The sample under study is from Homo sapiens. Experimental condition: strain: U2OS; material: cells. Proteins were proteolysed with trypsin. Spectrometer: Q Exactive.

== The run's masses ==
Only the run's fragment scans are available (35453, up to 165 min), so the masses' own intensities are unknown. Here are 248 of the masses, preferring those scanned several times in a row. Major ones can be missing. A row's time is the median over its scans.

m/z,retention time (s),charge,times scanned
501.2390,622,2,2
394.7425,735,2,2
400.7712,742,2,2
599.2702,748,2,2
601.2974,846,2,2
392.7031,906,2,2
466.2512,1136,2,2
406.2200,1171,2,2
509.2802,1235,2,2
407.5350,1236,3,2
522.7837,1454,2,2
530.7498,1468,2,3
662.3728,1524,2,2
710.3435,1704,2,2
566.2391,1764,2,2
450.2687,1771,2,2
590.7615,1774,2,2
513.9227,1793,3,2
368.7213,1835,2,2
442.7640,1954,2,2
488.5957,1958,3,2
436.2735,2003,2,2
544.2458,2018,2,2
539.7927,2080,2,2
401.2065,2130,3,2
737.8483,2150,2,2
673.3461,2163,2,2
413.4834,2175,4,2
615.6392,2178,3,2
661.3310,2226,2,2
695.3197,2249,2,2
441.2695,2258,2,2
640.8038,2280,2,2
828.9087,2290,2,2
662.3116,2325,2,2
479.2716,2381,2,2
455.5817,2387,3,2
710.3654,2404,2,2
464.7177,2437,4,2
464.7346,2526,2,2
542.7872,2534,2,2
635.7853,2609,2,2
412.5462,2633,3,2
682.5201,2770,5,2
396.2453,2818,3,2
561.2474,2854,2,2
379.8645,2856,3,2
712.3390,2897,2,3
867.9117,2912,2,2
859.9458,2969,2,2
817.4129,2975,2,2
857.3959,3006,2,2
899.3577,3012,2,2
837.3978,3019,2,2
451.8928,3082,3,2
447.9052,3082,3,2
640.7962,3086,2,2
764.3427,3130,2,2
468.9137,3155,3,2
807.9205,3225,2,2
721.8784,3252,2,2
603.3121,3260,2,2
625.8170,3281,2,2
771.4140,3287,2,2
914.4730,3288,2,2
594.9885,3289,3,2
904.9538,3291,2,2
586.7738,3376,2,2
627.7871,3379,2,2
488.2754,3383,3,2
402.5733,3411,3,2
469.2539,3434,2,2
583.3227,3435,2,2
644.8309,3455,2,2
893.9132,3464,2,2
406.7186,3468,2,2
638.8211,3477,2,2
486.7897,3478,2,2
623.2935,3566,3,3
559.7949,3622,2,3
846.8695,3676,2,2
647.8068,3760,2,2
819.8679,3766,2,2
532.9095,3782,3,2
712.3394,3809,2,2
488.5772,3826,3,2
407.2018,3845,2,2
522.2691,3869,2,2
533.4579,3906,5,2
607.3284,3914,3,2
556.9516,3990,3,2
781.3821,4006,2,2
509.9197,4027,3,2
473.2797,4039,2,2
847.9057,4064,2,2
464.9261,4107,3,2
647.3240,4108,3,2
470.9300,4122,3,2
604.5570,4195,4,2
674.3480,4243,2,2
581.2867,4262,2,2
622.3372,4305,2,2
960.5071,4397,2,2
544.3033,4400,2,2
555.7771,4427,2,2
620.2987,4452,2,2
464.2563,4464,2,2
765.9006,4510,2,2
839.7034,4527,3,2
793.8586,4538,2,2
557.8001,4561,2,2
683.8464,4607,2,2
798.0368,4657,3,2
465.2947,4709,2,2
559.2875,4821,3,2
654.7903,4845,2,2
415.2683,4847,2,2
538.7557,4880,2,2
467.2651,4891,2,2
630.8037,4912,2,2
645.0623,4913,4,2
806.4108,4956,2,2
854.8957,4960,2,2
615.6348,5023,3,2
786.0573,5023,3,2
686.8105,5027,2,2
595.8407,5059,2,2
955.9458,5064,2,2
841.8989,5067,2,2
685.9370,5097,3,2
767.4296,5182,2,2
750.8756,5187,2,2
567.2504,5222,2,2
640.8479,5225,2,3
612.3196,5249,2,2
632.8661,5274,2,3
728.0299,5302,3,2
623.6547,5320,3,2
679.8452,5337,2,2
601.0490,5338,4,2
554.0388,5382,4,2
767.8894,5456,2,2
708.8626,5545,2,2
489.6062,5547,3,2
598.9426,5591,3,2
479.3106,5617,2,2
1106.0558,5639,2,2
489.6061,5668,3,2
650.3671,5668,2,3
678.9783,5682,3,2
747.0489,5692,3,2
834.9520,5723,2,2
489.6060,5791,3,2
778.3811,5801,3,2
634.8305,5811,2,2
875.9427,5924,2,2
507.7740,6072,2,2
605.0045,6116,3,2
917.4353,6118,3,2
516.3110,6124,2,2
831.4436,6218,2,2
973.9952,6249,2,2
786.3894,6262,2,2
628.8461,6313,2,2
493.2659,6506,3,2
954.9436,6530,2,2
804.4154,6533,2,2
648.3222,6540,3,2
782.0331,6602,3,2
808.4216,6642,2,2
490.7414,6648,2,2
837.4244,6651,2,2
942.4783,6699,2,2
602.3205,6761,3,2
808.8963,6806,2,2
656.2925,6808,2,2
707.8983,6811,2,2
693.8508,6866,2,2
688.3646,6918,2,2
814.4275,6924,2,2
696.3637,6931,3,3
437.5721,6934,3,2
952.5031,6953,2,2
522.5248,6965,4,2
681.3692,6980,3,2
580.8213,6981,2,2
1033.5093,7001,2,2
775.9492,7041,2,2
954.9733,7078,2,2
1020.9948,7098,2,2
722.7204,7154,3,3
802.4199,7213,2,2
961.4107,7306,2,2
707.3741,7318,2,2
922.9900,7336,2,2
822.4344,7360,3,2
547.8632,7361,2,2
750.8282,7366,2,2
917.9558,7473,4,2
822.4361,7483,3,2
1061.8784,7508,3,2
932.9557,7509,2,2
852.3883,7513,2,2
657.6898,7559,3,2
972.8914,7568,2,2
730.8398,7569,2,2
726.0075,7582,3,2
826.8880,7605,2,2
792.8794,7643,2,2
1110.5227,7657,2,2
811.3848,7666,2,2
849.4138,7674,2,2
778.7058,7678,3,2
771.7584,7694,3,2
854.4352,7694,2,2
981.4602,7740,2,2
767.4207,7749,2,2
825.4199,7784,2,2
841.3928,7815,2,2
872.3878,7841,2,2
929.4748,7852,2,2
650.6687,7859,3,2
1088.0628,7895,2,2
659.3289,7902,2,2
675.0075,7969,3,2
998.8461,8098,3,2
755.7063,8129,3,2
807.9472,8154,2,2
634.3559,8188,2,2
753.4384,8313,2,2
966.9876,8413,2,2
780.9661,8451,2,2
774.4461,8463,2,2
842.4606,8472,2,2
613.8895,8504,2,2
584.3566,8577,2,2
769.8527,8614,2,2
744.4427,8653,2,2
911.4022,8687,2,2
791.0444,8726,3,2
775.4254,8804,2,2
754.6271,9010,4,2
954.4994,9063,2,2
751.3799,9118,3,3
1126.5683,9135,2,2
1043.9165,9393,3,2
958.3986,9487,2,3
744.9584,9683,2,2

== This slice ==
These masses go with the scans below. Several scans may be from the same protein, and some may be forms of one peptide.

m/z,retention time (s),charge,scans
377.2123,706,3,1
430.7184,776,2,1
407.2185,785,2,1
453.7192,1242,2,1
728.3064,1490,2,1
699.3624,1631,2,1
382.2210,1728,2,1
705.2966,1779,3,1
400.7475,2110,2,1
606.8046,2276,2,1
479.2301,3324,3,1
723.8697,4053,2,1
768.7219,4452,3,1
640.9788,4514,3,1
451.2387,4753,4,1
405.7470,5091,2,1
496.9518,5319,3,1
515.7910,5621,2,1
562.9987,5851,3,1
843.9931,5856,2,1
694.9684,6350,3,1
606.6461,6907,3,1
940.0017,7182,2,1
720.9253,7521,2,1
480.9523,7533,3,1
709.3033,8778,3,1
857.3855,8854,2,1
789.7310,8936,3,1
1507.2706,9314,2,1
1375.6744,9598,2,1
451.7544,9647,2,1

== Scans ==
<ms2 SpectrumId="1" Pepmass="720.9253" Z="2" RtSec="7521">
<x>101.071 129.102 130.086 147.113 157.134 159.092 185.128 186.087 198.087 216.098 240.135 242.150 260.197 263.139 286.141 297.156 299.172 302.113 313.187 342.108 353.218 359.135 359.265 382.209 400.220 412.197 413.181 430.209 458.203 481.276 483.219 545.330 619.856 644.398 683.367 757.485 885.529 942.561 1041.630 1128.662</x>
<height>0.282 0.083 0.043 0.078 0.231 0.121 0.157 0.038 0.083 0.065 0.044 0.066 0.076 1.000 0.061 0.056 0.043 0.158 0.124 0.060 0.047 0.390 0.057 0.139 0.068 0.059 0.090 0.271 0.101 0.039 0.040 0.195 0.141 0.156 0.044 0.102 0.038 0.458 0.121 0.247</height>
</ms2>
Annotation:
147.113,y1
260.197,y2
359.265,y3
545.330,y5
644.398,y6
757.485,y7
942.561,y9
1041.630,y10
1128.662,y11
185.128,b2
313.187,b3
400.220,b4
129.102,y1-H2O
130.086,y1-NH3
619.856,y12-H2O++
382.209,b4-H2O
481.276,b5-H2O
157.134,a2
186.087,int GQ
198.087,int QS-H2O
216.098,int QS
242.150,int LQ
286.141,int VGE
299.172,int GQI
101.071,imm(Q)
Peptide call: ALQSVGQIVGEVLK (very high, 99%)
Source protein: 26S proteasome regulatory subunit 10B (PSMC6, P62333)

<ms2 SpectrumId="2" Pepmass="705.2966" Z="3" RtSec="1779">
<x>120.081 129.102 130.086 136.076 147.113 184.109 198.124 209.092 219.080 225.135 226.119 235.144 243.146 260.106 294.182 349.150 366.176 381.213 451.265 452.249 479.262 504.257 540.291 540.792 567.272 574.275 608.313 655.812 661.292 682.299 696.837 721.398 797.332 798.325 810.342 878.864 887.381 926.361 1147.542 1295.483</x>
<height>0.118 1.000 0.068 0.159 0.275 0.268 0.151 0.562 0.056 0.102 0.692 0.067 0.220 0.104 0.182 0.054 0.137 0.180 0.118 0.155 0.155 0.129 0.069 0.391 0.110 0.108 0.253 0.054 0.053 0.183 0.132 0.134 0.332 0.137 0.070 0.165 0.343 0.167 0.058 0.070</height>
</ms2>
Annotation: -
Peptide call: unassigned

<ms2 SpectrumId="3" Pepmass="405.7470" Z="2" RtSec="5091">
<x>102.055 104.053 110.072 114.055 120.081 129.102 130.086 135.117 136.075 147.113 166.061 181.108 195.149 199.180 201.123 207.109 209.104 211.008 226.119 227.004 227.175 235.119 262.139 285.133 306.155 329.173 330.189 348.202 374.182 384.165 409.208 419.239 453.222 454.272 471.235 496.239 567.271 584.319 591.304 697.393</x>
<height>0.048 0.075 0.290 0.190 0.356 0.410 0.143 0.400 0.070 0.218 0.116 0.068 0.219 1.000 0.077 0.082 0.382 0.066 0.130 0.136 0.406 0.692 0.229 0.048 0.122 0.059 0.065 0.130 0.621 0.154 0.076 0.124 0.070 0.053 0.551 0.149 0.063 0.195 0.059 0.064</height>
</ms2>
Annotation:
374.182,y3
471.235,y4
584.319,y5
227.175,b2
453.222,y4-H2O
199.180,a2
181.108,int HA-CO
209.104,int HA
235.119,int PH
306.155,int PHA
348.202,int LPH
419.239,int LPHA
110.072,imm(H)
120.081,imm(F)
Peptide call: LLLPHAF (high, 95%)
Source protein: Proline-rich protein PRCC (PRCC, Q92733)

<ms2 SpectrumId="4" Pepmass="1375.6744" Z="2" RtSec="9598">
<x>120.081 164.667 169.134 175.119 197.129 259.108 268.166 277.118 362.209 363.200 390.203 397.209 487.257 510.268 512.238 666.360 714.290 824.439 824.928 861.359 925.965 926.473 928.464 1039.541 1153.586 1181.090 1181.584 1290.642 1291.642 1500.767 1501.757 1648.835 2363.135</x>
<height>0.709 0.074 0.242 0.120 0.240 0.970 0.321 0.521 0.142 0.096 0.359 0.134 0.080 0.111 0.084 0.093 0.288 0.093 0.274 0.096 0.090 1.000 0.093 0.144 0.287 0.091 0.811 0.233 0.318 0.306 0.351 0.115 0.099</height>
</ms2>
Annotation:
175.119,y1
363.200,y3
510.268,y4
666.360,y6
926.473,y8
1039.541,y9
1153.586,y10
1290.642,y11
824.439,y14++
1181.090,y21++
277.118,b2
390.203,b3
487.257,b4
259.108,b2-H2O
362.209,a3
169.134,int PV-CO
197.129,int PV
268.166,int PVA
397.209,int PVAE
512.238,int PVAED
120.081,imm(F)
1291.642,y11 13C
Peptide call: [+42.0106]-SFIPVAEDSDFPIHNLPYGVFSTR (very high, 99%)
Source protein: Fumarylacetoacetase (FAH, P16930)

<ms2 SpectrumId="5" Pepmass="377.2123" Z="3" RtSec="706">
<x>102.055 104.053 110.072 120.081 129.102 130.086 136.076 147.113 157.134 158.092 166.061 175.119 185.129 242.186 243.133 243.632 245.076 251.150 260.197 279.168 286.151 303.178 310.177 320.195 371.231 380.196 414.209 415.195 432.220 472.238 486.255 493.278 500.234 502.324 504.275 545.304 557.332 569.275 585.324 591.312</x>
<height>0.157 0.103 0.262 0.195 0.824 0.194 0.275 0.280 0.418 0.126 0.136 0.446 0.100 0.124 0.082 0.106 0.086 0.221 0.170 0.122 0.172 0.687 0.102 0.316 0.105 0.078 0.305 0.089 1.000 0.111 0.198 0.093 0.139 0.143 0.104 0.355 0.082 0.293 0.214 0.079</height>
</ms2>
Annotation:
175.119,y1
303.178,y2
432.220,y3
545.304,y4
242.186,b2
371.231,b3
486.255,b4
243.632,b4++
585.324,b5
158.092,y1-NH3
286.151,y2-NH3
414.209,y3-H2O
415.195,y3-NH3
557.332,a5
243.133,int LE
245.076,int ED
472.238,int KEDV
102.055,imm(E)
Peptide call: LKEDVLEQR (very high, 98%)
Source protein: U3 small nucleolar RNA-interacting protein 2 (RRP9, O43818)

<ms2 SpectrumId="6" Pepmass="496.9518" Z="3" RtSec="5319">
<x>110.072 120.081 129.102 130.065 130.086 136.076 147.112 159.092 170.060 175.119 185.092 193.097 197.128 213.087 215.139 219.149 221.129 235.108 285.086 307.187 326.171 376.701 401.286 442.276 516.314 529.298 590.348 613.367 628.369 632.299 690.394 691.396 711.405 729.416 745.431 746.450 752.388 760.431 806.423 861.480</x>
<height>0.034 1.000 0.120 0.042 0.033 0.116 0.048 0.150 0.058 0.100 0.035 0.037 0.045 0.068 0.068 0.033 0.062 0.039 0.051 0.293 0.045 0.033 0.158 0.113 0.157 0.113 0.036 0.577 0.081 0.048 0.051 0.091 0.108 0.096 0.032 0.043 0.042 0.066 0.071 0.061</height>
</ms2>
Annotation:
175.119,y1
401.286,y3
516.314,y4
613.367,y5
307.187,y5++
760.431,y6
861.480,y7
529.298,b5
628.369,b6
729.416,b7
711.405,b7-H2O
185.092,int PD-CO
213.087,int PD
326.171,int PDI
120.081,imm(F)
Peptide call: KELSAVTFPDIIR (very high, 99%)
Source protein: Signal transducer and activator of transcription 1-alpha/beta (STAT1, P42224)

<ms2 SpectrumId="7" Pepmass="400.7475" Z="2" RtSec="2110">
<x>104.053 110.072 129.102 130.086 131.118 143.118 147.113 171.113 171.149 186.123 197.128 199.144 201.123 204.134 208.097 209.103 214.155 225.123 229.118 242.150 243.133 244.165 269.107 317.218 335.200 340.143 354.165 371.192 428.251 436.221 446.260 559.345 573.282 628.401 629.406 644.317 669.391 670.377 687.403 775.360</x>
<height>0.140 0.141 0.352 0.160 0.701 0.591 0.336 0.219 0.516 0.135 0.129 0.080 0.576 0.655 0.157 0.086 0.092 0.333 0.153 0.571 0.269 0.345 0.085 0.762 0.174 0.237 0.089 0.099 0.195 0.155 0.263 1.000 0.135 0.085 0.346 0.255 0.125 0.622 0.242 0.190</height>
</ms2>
Annotation:
147.113,y1
204.134,y2
317.218,y3
446.260,y4
559.345,y5
687.403,y6
242.150,b2
129.102,y1-H2O
130.086,y1-NH3
186.123,y2-H2O
428.251,y4-H2O
669.391,y6-H2O
670.377,y6-NH3
335.200,y6-H2O++
225.123,b2-NH3
214.155,a2
143.118,int LG-CO
171.113,int LG
243.133,int IE
371.192,int QIE
Peptide call: LQIELGK (low, 50%) / LQIEIGK (low, 50%)
Mass alone cannot separate the I and L versions.
Source protein: Lamin-B1 (LMNB1, P20700) (or a close relative)
Probable second peptide in the scan: VVDLMAHMASK (3+, m/z 401.21): b2 199.144, y4 436.221, y5 573.282, y6 644.317, y7 775.360

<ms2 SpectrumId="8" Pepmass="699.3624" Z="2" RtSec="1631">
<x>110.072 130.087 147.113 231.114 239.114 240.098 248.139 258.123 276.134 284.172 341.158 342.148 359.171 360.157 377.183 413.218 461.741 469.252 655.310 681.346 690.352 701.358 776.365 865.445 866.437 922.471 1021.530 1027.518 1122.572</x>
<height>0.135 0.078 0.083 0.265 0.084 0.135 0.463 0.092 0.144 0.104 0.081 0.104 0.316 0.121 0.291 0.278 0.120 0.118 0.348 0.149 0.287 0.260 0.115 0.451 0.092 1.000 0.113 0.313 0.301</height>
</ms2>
Annotation:
147.113,y1
284.172,y2
469.252,y5
655.310,y7
865.445,y9
922.471,y10
461.741,y10++
1021.530,y11
1122.572,y12
276.134,b2
377.183,b3
130.087,y1-NH3
258.123,b2-H2O
359.171,b3-H2O
360.157,b3-NH3
248.139,a2
690.352,parent-H2O++
110.072,imm(H)
Peptide call: QFTVGPLGEGGAHK (very high, 99%)
Source protein: Filamin-A (FLNA, P21333) (or a close relative)

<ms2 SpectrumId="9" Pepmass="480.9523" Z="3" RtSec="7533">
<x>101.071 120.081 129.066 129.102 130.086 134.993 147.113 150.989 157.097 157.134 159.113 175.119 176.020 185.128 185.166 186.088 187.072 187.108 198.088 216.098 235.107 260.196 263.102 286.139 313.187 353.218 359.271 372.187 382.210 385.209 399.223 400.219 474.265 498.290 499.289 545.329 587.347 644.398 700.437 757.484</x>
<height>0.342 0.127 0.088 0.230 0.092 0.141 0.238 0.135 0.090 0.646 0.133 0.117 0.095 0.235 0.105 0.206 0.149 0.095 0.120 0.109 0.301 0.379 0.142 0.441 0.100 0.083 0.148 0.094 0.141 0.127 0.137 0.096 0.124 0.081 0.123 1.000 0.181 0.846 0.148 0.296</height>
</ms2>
The same neutral mass as scan 1, at another charge and at about the same time. Recurring here: that scan's b2, b3, b4, y1, y2, y5, y6 and y7.
Annotation:
147.113,y1
260.196,y2
545.329,y5
644.398,y6
757.484,y7
185.128,b2
313.187,b3
400.219,b4
499.289,b5
129.102,y1-H2O
130.086,y1-NH3
382.210,b4-H2O
157.134,a2
157.097,int VG
159.113,int SV-CO
186.088,int GQ
187.072,int GE
187.108,int SV
198.088,int QS-H2O
216.098,int QS
286.139,int VGE
372.187,int QSVG
385.209,int VGEV
399.223,int IVGE
101.071,imm(Q)
Peptide call: ALQSVGQIVGEVLK (very high, 99%)
Source protein: 26S proteasome regulatory subunit 10B (PSMC6, P62333)

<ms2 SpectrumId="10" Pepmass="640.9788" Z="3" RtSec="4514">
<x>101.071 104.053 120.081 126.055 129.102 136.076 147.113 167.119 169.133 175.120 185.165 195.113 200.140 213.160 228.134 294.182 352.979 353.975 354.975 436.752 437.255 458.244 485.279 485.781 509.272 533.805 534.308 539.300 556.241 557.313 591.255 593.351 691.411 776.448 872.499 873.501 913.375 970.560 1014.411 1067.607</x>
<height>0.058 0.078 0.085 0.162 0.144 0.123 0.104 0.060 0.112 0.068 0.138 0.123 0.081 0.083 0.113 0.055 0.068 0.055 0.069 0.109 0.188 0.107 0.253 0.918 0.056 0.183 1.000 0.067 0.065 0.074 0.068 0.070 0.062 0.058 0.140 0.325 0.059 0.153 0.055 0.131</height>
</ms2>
Annotation:
147.113,y1
509.272,y4
913.375,y7
1014.411,y8
556.241,y9++
228.134,b2
458.244,b4
557.313,b5
129.102,y1-H2O
539.300,b5-H2O
101.071,a1
200.140,a2
104.053,imm(M)
136.076,imm(Y)
Peptide call: QVMVVPVGPTC[+57.0215]DEYAQK (very high, 99%)
Source protein: Threonine--tRNA ligase 1, cytoplasmic (TARS1, P26639)

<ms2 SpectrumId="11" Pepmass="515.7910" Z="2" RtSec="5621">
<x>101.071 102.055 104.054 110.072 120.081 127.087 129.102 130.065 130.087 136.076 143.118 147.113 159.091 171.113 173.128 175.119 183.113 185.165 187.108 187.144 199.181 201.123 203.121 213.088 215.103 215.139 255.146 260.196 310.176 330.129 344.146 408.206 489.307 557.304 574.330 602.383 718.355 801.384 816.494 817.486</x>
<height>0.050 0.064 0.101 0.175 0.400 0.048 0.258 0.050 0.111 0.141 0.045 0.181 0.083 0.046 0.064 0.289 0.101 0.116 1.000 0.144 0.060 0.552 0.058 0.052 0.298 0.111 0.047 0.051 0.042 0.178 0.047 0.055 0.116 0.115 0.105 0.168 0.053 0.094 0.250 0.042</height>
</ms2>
Annotation:
147.113,y1
260.196,y2
489.307,y5
602.383,y6
816.494,y8
215.103,b2
330.129,b3
129.102,y1-H2O
130.087,y1-NH3
187.108,a2
Peptide call: DVDVLSAALK (very high, 99%)
Source protein: Mitochondrial potassium channel (CCDC51, Q96ER9)

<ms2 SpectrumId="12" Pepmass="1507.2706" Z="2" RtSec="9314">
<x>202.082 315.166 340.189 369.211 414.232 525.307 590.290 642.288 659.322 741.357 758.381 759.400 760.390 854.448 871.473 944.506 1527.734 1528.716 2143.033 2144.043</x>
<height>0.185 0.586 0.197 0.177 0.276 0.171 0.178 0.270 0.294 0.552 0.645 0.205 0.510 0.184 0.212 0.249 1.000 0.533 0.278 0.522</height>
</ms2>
Annotation:
590.290,y5
760.390,y7
944.506,y9
1527.734,y15
2143.033,y20
202.082,b2
315.166,b3
414.232,b4
659.322,b7
758.381,b8
871.473,b9
642.288,b7-NH3
741.357,b8-NH3
854.448,b9-NH3
2144.043,y20 13C
Peptide call: SNLVGMGVIPLEYLPGENADALGLTGQER (high, 90%)
Source protein: Cytoplasmic aconitate hydratase (ACO1, P21399)

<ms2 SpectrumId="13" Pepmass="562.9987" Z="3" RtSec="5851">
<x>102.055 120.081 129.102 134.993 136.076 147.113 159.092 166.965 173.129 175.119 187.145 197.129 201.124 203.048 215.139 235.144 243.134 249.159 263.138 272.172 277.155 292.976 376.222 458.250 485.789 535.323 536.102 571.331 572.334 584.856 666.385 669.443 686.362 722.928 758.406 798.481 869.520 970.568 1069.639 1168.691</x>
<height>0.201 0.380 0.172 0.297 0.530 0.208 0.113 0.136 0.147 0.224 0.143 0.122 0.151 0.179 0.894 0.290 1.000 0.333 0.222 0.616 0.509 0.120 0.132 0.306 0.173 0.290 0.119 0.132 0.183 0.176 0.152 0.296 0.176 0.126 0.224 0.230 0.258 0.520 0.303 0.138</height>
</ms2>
Annotation:
147.113,y1
669.443,y6
798.481,y7
869.520,y8
970.568,y9
485.789,y9++
1069.639,y10
535.323,y10++
1168.691,y11
584.856,y11++
666.385,y12++
722.928,y13++
243.134,b2
129.102,y1-H2O
215.139,a2
173.129,int VT-CO
197.129,int PV
201.124,int VT
235.144,int YV-CO
249.159,int IY-CO
263.138,int YV
277.155,int IY
376.222,int IYV
102.055,imm(E)
136.076,imm(Y)
Peptide call: LEIYVVTAEGLRPVK (very high, 99%)
Source protein: DNA damage-binding protein 1 (DDB1, Q16531)

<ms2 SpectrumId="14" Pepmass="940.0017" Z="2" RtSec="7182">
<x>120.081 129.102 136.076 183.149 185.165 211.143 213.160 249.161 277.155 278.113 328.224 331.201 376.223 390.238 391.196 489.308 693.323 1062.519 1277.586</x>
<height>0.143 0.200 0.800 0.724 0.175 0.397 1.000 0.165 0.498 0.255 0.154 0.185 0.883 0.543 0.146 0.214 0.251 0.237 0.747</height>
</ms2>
Annotation:
693.323,y6
1062.519,y9
213.160,b2
376.223,b3
489.308,b4
129.102,y1-H2O
185.165,a2
249.161,int LY-CO
277.155,int LY
390.238,int LYL
136.076,imm(Y)
Peptide call: VLYLLSQLQQSQMAEK (high, 90%)
Source protein: Chromosome-associated kinesin KIF4A (KIF4A, O95239)

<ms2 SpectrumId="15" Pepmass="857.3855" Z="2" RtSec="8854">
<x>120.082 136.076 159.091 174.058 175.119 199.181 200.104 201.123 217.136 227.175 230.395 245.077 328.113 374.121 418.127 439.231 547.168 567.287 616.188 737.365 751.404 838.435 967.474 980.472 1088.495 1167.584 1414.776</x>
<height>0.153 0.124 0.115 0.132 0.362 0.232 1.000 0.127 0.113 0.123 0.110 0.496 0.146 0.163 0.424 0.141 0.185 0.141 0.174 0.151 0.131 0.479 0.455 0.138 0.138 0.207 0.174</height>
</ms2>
Annotation:
175.119,y1
439.231,y3
567.287,y4
751.404,y6
838.435,y7
967.474,y8
1167.584,y10
174.058,b1
418.127,b3
547.168,b4
616.188,b5-H2O
201.123,int SL
245.077,int DE
374.121,int DEE
136.076,imm(Y)
Peptide call: [+42.0106]-MDEESLESALQTYR (very high, 99%)
Source protein: Zinc finger CCCH-type with G patch domain-containing protein (ZGPAT, Q8N5A5)

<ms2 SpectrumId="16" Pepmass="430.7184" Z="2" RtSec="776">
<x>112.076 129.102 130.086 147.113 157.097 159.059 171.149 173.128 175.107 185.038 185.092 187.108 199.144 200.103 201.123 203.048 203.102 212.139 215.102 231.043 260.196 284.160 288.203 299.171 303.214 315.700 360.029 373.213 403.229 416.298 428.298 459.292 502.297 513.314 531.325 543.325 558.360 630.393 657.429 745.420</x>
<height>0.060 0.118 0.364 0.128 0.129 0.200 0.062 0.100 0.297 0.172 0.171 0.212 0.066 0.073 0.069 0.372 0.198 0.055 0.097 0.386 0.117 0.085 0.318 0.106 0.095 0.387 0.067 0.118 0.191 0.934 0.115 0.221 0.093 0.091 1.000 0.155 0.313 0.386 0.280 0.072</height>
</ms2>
Annotation:
147.113,y1
303.214,y2
416.298,y3
531.325,y4
630.393,y5
315.700,y5++
231.043,b2
129.102,y1-H2O
130.086,y1-NH3
513.314,y4-H2O
203.048,a2
187.108,int SV
215.102,int VD
Peptide call: C[+39.9949]SVDIRK (moderate, 75%)
Source protein: Transcription termination factor 2, mitochondrial (MTERF2, Q49AM1), if the peptide is right

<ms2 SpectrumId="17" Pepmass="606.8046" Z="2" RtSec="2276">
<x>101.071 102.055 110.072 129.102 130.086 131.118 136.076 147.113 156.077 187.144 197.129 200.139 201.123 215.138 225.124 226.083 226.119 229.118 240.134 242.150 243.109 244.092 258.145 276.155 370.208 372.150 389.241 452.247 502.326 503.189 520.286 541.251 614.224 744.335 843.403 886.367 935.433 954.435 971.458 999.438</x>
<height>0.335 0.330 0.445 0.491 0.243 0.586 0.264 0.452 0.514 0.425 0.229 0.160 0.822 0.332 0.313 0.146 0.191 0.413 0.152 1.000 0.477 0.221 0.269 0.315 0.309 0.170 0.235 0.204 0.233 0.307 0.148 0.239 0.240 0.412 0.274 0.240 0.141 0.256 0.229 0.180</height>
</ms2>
Annotation:
156.077,y1
243.109,y2
372.150,y3
503.189,y4
744.335,y6
843.403,y7
971.458,y8
242.150,b2
370.208,b3
614.224,y5-NH3
954.435,y8-NH3
225.124,b2-NH3
452.247,b4-NH3
101.071,imm(Q)
102.055,imm(E)
110.072,imm(H)
Peptide call: LQQVLQMESH (very high, 99%)
Source protein: Importin subunit beta-1 (KPNB1, Q14974)

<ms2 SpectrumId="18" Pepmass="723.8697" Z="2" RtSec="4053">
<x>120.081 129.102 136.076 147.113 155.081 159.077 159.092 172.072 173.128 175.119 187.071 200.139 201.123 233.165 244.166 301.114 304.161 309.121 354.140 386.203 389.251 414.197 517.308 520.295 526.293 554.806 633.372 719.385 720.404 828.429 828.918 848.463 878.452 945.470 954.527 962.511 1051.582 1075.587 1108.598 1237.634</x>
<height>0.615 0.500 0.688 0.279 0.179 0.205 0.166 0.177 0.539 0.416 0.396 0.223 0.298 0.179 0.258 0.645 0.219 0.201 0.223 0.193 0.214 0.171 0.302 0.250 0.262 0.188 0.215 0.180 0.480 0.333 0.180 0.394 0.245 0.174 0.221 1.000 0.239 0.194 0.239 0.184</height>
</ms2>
Annotation:
175.119,y1
389.251,y3
520.295,y4
633.372,y5
720.404,y6
848.463,y7
962.511,y8
1075.587,y9
945.470,y8-NH3
354.140,b4-H2O
Peptide call: EAGNINQSLMTLR (very high, 99%)
Source protein: Kinesin-like protein KIF23 (KIF23, Q02241)

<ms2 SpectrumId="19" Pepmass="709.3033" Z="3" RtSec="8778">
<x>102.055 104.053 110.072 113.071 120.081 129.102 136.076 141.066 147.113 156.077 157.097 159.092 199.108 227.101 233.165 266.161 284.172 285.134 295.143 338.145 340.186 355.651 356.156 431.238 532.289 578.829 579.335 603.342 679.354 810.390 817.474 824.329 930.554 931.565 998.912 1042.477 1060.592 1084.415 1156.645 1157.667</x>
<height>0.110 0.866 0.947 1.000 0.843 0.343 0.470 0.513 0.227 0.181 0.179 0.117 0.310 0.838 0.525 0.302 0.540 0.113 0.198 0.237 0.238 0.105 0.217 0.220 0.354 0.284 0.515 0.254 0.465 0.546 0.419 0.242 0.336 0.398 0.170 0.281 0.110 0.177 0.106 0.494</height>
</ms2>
Annotation:
147.113,y1
284.172,y2
431.238,y3
532.289,y4
679.354,y5
340.186,y5++
810.390,y6
1042.477,y8
141.066,b1
356.156,b3
824.329,b7
1084.415,b9
129.102,y1-H2O
266.161,y2-H2O
338.145,b3-H2O
113.071,a1
285.134,int FH
102.055,imm(E)
104.053,imm(M)
110.072,imm(H)
120.081,imm(F)
Peptide call: [+43.0058]-PSQMEHAMETMMFTFHK (moderate, 75%)
Source protein: Protein S100-A10 (S100A10, P60903), if the peptide is right

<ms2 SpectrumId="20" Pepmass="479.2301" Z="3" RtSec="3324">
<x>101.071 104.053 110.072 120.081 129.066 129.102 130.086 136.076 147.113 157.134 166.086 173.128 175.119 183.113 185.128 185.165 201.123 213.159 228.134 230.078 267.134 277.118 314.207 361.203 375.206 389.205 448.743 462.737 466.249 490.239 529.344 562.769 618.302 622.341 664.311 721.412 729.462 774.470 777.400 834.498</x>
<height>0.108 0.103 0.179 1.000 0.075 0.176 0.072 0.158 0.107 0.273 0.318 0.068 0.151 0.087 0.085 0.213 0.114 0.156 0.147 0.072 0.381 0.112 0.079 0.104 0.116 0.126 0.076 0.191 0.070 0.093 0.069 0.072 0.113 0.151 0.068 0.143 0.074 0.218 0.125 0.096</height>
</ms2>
Annotation:
166.086,y1
777.400,b7
389.205,b7++
462.737,b8++
277.118,y2-NH3
622.341,b6-H2O
562.769,b10-H2O++
201.123,a2
101.071,imm(Q)
104.053,imm(M)
110.072,imm(H)
120.081,imm(F)
Peptide call: LDSARPHFMSQF (high, 90%)
Source protein: Methionine aminopeptidase 1 (METAP1, P53582)

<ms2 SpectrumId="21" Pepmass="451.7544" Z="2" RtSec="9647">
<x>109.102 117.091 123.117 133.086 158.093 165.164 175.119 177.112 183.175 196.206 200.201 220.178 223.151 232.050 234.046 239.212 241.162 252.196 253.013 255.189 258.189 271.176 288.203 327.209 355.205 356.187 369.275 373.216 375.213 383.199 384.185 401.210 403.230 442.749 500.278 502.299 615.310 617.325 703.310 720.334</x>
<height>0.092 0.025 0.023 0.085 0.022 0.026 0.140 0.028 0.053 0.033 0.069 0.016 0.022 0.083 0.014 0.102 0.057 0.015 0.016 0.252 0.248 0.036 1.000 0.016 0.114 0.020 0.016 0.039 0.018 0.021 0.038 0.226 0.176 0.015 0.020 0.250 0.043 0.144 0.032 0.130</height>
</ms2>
Annotation:
175.119,y1
288.203,y2
403.230,y3
502.299,y4
401.210,b4
500.278,b5
615.310,b6
158.093,y1-NH3
271.176,y2-NH3
383.199,b4-H2O
384.185,b4-NH3
356.187,b7-NH3++
442.749,parent-H2O++
Peptide call: AKSNVDLR (high, 95%)
Source protein: Potassium voltage-gated channel subfamily A member 5 (KCNA5, P22460)

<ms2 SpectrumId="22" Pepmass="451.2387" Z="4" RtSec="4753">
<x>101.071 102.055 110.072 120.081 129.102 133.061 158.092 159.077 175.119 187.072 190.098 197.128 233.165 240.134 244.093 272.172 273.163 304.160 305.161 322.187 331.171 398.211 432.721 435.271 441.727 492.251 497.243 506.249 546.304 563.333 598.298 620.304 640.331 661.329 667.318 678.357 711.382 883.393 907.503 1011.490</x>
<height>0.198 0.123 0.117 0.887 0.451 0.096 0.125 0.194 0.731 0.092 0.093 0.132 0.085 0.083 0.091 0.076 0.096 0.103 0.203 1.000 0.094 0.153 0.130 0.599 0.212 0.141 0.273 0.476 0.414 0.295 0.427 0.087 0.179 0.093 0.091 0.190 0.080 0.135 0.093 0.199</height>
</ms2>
Annotation:
175.119,y1
322.187,y2
435.271,y3
563.333,y4
678.357,y5
398.211,b7++
441.727,b8++
1011.490,b9
506.249,b9++
620.304,b11++
158.092,y1-NH3
305.161,y2-NH3
546.304,y4-NH3
661.329,y5-NH3
331.171,y5-NH3++
432.721,b8-H2O++
497.243,b9-H2O++
244.093,int DQ
667.318,int PLFHGD
101.071,imm(Q)
102.055,imm(E)
110.072,imm(H)
120.081,imm(F)
Peptide call: KPLFHGDSEIDQLFR (high, 90%)
Source protein: Cyclin-dependent kinase 1 (CDK1, P06493)

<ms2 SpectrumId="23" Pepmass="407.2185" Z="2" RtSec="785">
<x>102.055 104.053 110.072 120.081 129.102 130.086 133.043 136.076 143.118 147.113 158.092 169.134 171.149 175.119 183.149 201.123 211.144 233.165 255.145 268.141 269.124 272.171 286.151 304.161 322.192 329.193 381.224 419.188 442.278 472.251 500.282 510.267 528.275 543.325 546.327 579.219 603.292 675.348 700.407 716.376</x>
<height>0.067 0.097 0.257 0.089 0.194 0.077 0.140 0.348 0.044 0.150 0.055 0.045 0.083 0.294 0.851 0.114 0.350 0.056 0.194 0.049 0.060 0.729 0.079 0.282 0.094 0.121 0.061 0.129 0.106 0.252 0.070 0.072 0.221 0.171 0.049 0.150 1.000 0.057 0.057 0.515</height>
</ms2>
Annotation:
175.119,y1
272.171,y2
472.251,y4
603.292,y5
716.376,y6
211.144,b2
158.092,y1-NH3
255.145,y2-NH3
183.149,a2
102.055,imm(E)
104.053,imm(M)
Peptide call: PLMAEPR (very high, 99%)
Source protein: Cleavage stimulation factor subunit 2 (CSTF2, P33240)

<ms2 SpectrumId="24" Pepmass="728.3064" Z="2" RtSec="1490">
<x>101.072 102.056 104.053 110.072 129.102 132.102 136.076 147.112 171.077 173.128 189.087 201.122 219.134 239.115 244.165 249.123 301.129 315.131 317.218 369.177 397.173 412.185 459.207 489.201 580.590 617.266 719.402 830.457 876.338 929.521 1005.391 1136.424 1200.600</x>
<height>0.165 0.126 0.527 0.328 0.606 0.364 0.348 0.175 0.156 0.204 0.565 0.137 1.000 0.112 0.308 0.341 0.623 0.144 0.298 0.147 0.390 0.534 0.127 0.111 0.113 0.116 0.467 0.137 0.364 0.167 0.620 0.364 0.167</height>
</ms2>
Annotation:
132.102,y1
219.134,y2
301.129,b2
489.201,b4
617.266,b5
876.338,b8
1005.391,b9
1136.424,b10
201.122,y2-H2O
171.077,int TS-H2O
189.087,int TS
239.115,int HT
101.072,imm(Q)
102.056,imm(E)
104.053,imm(M)
110.072,imm(H)
136.076,imm(Y)
Peptide call: YHTSQSGDEMTSL (very high, 99%)
Source protein: Heat shock protein HSP 90-beta (HSP90AB1, P08238)

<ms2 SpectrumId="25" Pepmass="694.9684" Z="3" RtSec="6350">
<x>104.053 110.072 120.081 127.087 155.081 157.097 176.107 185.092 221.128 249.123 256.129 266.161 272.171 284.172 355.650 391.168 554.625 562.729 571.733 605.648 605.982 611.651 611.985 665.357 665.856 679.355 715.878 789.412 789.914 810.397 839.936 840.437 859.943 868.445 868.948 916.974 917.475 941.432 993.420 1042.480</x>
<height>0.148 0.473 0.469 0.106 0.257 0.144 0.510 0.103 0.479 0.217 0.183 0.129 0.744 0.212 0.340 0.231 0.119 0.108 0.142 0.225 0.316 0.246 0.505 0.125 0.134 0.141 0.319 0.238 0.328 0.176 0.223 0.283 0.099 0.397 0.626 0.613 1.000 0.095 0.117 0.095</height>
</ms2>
Annotation:
284.172,y2
679.355,y5
810.397,y6
941.432,y7
1042.480,y8
993.420,y16++
185.092,b2
355.650,b6++
391.168,b7++
571.733,b10++
266.161,y2-H2O
562.729,b10-H2O++
157.097,a2
104.053,imm(M)
110.072,imm(H)
120.081,imm(F)
Peptide call: PSQMEHAMETMMFTFHK (very high, 99%)
Source protein: Protein S100-A10 (S100A10, P60903)

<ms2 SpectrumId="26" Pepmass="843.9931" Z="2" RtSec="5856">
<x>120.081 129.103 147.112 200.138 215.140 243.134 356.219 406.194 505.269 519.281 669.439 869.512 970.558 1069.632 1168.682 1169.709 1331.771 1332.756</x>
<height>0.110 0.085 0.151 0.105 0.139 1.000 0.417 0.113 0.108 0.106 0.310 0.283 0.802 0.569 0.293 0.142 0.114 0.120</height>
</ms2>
Same neutral mass as scan 13, in a different charge state and at about the same time. Recurring here: scan 13's b2, y1, y6, y8, y9, y10 and y11.
Annotation:
147.112,y1
669.439,y6
869.512,y8
970.558,y9
1069.632,y10
1168.682,y11
1331.771,y12
243.134,b2
356.219,b3
519.281,b4
129.103,y1-H2O
215.140,a2
406.194,int EIY
Peptide call: LEIYVVTAEGLRPVK (very high, 99%)
Source protein: DNA damage-binding protein 1 (DDB1, Q16531)

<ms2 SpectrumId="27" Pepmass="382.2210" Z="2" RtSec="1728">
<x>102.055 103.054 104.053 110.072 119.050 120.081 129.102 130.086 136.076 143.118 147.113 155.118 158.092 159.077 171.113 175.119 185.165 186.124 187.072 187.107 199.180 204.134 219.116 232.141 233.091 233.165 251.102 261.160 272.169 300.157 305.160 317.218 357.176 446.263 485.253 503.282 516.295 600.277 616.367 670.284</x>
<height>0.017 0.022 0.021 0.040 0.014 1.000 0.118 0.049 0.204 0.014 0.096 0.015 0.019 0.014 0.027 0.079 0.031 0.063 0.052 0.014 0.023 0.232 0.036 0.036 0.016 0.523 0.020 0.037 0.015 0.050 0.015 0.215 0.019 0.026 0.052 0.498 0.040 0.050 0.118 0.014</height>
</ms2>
Annotation:
147.113,y1
204.134,y2
317.218,y3
446.263,y4
503.282,y5
616.367,y6
261.160,b2
129.102,y1-H2O
130.086,y1-NH3
186.124,y2-H2O
187.107,y2-NH3
233.165,a2
143.118,int IG-CO
159.077,int GE-CO
171.113,int IG
187.072,int GE
300.157,int IGE
357.176,int GELG
102.055,imm(E)
120.081,imm(F)
Peptide call: FIGELGK (very high, 99%)
Source protein: Eukaryotic translation initiation factor 4 gamma 2 (EIF4G2, P78344)

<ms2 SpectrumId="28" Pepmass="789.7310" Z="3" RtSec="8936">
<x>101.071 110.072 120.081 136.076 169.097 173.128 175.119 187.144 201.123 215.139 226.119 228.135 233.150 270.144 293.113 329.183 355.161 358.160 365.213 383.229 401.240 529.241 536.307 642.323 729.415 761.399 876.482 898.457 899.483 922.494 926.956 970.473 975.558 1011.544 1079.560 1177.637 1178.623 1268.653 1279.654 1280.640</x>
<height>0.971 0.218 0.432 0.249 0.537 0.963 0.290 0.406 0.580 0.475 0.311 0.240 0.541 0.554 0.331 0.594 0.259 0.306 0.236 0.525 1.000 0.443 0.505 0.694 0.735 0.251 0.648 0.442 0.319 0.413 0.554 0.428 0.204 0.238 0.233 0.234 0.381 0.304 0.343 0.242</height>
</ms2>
Annotation:
175.119,y1
761.399,y6
898.457,y7
1011.544,y8
1268.653,y10
926.956,y15++
970.473,y16++
201.123,b2
329.183,b3
173.128,a2
355.161,int PQE
101.071,imm(Q)
110.072,imm(H)
Peptide call: SLQVSPQEMVQEIHQVLMDR (high, 90%)
Source protein: Clustered mitochondria protein homolog (CLUH, O75153)

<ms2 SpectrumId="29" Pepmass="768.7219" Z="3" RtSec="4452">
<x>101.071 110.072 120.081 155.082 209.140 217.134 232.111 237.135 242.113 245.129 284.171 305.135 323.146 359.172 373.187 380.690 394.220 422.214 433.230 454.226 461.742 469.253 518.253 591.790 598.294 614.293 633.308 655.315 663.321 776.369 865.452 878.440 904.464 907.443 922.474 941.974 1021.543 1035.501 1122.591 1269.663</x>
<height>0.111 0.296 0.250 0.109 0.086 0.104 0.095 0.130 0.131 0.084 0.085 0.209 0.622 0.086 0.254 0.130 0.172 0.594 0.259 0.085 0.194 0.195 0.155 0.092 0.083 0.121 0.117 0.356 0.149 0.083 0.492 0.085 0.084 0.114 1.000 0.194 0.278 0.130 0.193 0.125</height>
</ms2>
Against scan 8, this peptide measures about 906.43 Da heavier. Recurring here: that scan's y2, y5, y7, y9, y10, y10++, y11 and y12.
Annotation:
284.171,y2
469.253,y5
598.294,y6
655.315,y7
865.452,y9
433.230,y9++
922.474,y10
461.742,y10++
1021.543,y11
1122.591,y12
1269.663,y13
941.974,y19++
323.146,b3
422.214,b4
663.321,b7
380.690,b8++
907.443,b9
454.226,b9++
1035.501,b10
518.253,b10++
591.790,b11++
394.220,y4-H2O
904.464,y10-H2O
305.135,b3-H2O
633.308,b12-H2O++
155.082,int PG
209.140,int HV-CO
217.134,int PF-CO
237.135,int HV
242.113,int PGS
245.129,int PF
373.187,int PFQ
614.293,int PGSPFQ
101.071,imm(Q)
110.072,imm(H)
120.081,imm(F)
Peptide call: GQHVPGSPFQFTVGPLGEGGAHK (very high, 99%)
Source protein: Filamin-A (FLNA, P21333) (or a close relative)

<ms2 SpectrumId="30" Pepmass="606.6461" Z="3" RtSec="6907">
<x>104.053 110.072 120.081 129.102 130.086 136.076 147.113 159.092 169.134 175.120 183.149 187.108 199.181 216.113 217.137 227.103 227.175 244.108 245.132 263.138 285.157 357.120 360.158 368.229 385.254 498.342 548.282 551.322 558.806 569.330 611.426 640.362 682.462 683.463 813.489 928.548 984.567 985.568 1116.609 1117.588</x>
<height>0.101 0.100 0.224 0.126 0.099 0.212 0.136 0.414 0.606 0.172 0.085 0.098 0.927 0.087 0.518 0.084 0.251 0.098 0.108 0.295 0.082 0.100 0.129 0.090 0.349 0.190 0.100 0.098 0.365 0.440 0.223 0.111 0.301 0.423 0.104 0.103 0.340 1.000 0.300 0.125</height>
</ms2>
Annotation:
147.113,y1
569.330,y5
640.362,y6
1116.609,y10
558.806,y10++
245.132,b2
360.158,b3
129.102,y1-H2O
130.086,y1-NH3
551.322,y5-H2O
217.137,a2
548.282,int PELHA
104.053,imm(M)
110.072,imm(H)
159.092,imm(W)
Peptide call: IMDVGWPELHAPPLDK (high, 90%)
Source protein: Tensin-3 (TNS3, Q68CZ2)

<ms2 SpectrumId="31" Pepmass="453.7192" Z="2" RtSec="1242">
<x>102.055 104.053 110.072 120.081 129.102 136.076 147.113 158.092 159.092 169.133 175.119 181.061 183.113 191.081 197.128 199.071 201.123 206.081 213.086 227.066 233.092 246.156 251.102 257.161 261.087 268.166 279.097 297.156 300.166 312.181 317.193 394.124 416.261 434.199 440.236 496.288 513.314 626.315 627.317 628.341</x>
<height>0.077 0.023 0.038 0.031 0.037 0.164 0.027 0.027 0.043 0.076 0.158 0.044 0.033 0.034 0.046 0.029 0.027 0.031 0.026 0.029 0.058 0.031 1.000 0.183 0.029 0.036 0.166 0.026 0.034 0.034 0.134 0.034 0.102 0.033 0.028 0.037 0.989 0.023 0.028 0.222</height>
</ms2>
Annotation:
175.119,y1
246.156,y2
317.193,y3
416.261,y4
513.314,y5
257.161,y5++
628.341,y6
279.097,b2
394.124,b3
158.092,y1-NH3
300.166,y3-NH3
496.288,y5-NH3
261.087,b2-H2O
251.102,a2
169.133,int PV-CO
197.128,int PV
213.086,int DP
268.166,int PVA
136.076,imm(Y)
Peptide call: DYDPVAAR (very high, 99%)
Source protein: Microtubule-associated protein RP/EB family member 1 (MAPRE1, Q15691)

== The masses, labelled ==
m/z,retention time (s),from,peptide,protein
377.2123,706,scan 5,LKEDVLEQR,RRP9
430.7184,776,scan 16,C[+39.9949]SVDIRK (uncertain),"MTERF2, if the peptide is right"
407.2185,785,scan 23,PLMAEPR,CSTF2
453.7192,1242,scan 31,DYDPVAAR,MAPRE1
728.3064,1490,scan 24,YHTSQSGDEMTSL,HSP90AB1
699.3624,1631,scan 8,QFTVGPLGEGGAHK,FLNA (or a close relative)
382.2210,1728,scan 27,FIGELGK,EIF4G2
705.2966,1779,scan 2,unassigned,-
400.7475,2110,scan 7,LQIELGK (I or L uncertain),LMNB1 (or a close relative)
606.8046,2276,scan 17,LQQVLQMESH,KPNB1
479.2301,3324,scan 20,LDSARPHFMSQF,METAP1
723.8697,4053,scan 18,EAGNINQSLMTLR,KIF23
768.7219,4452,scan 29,GQHVPGSPFQFTVGPLGEGGAHK,FLNA (or a close relative)
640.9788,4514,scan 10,QVMVVPVGPTC[+57.0215]DEYAQK,TARS1
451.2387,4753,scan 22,KPLFHGDSEIDQLFR,CDK1
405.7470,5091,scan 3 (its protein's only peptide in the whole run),LLLPHAF,PRCC (rests on one peptide)
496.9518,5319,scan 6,KELSAVTFPDIIR,STAT1
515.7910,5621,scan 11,DVDVLSAALK,CCDC51
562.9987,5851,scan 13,LEIYVVTAEGLRPVK,DDB1
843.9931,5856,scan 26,LEIYVVTAEGLRPVK,DDB1
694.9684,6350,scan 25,PSQMEHAMETMMFTFHK,S100A10
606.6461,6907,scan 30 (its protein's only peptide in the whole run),IMDVGWPELHAPPLDK,TNS3 (rests on one peptide)
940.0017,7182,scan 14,VLYLLSQLQQSQMAEK,KIF4A
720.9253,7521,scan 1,ALQSVGQIVGEVLK,PSMC6
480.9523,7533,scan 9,ALQSVGQIVGEVLK,PSMC6
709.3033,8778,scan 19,[+43.0058]-PSQMEHAMETMMFTFHK (uncertain),"S100A10, if the peptide is right"
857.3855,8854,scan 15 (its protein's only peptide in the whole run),[+42.0106]-MDEESLESALQTYR,ZGPAT (rests on one peptide)
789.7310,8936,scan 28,SLQVSPQEMVQEIHQVLMDR,CLUH
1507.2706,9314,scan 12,SNLVGMGVIPLEYLPGENADALGLTGQER,ACO1
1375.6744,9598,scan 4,[+42.0106]-SFIPVAEDSDFPIHNLPYGVFSTR,FAH
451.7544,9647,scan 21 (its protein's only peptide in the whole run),AKSNVDLR,KCNA5 (rests on one peptide)

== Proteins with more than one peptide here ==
- Scans 8 and 29: 2 peptides of Filamin-A (FLNA, P21333). These scans cover residues 2218-2240 of its 2647 residues. Each could also come from a close relative.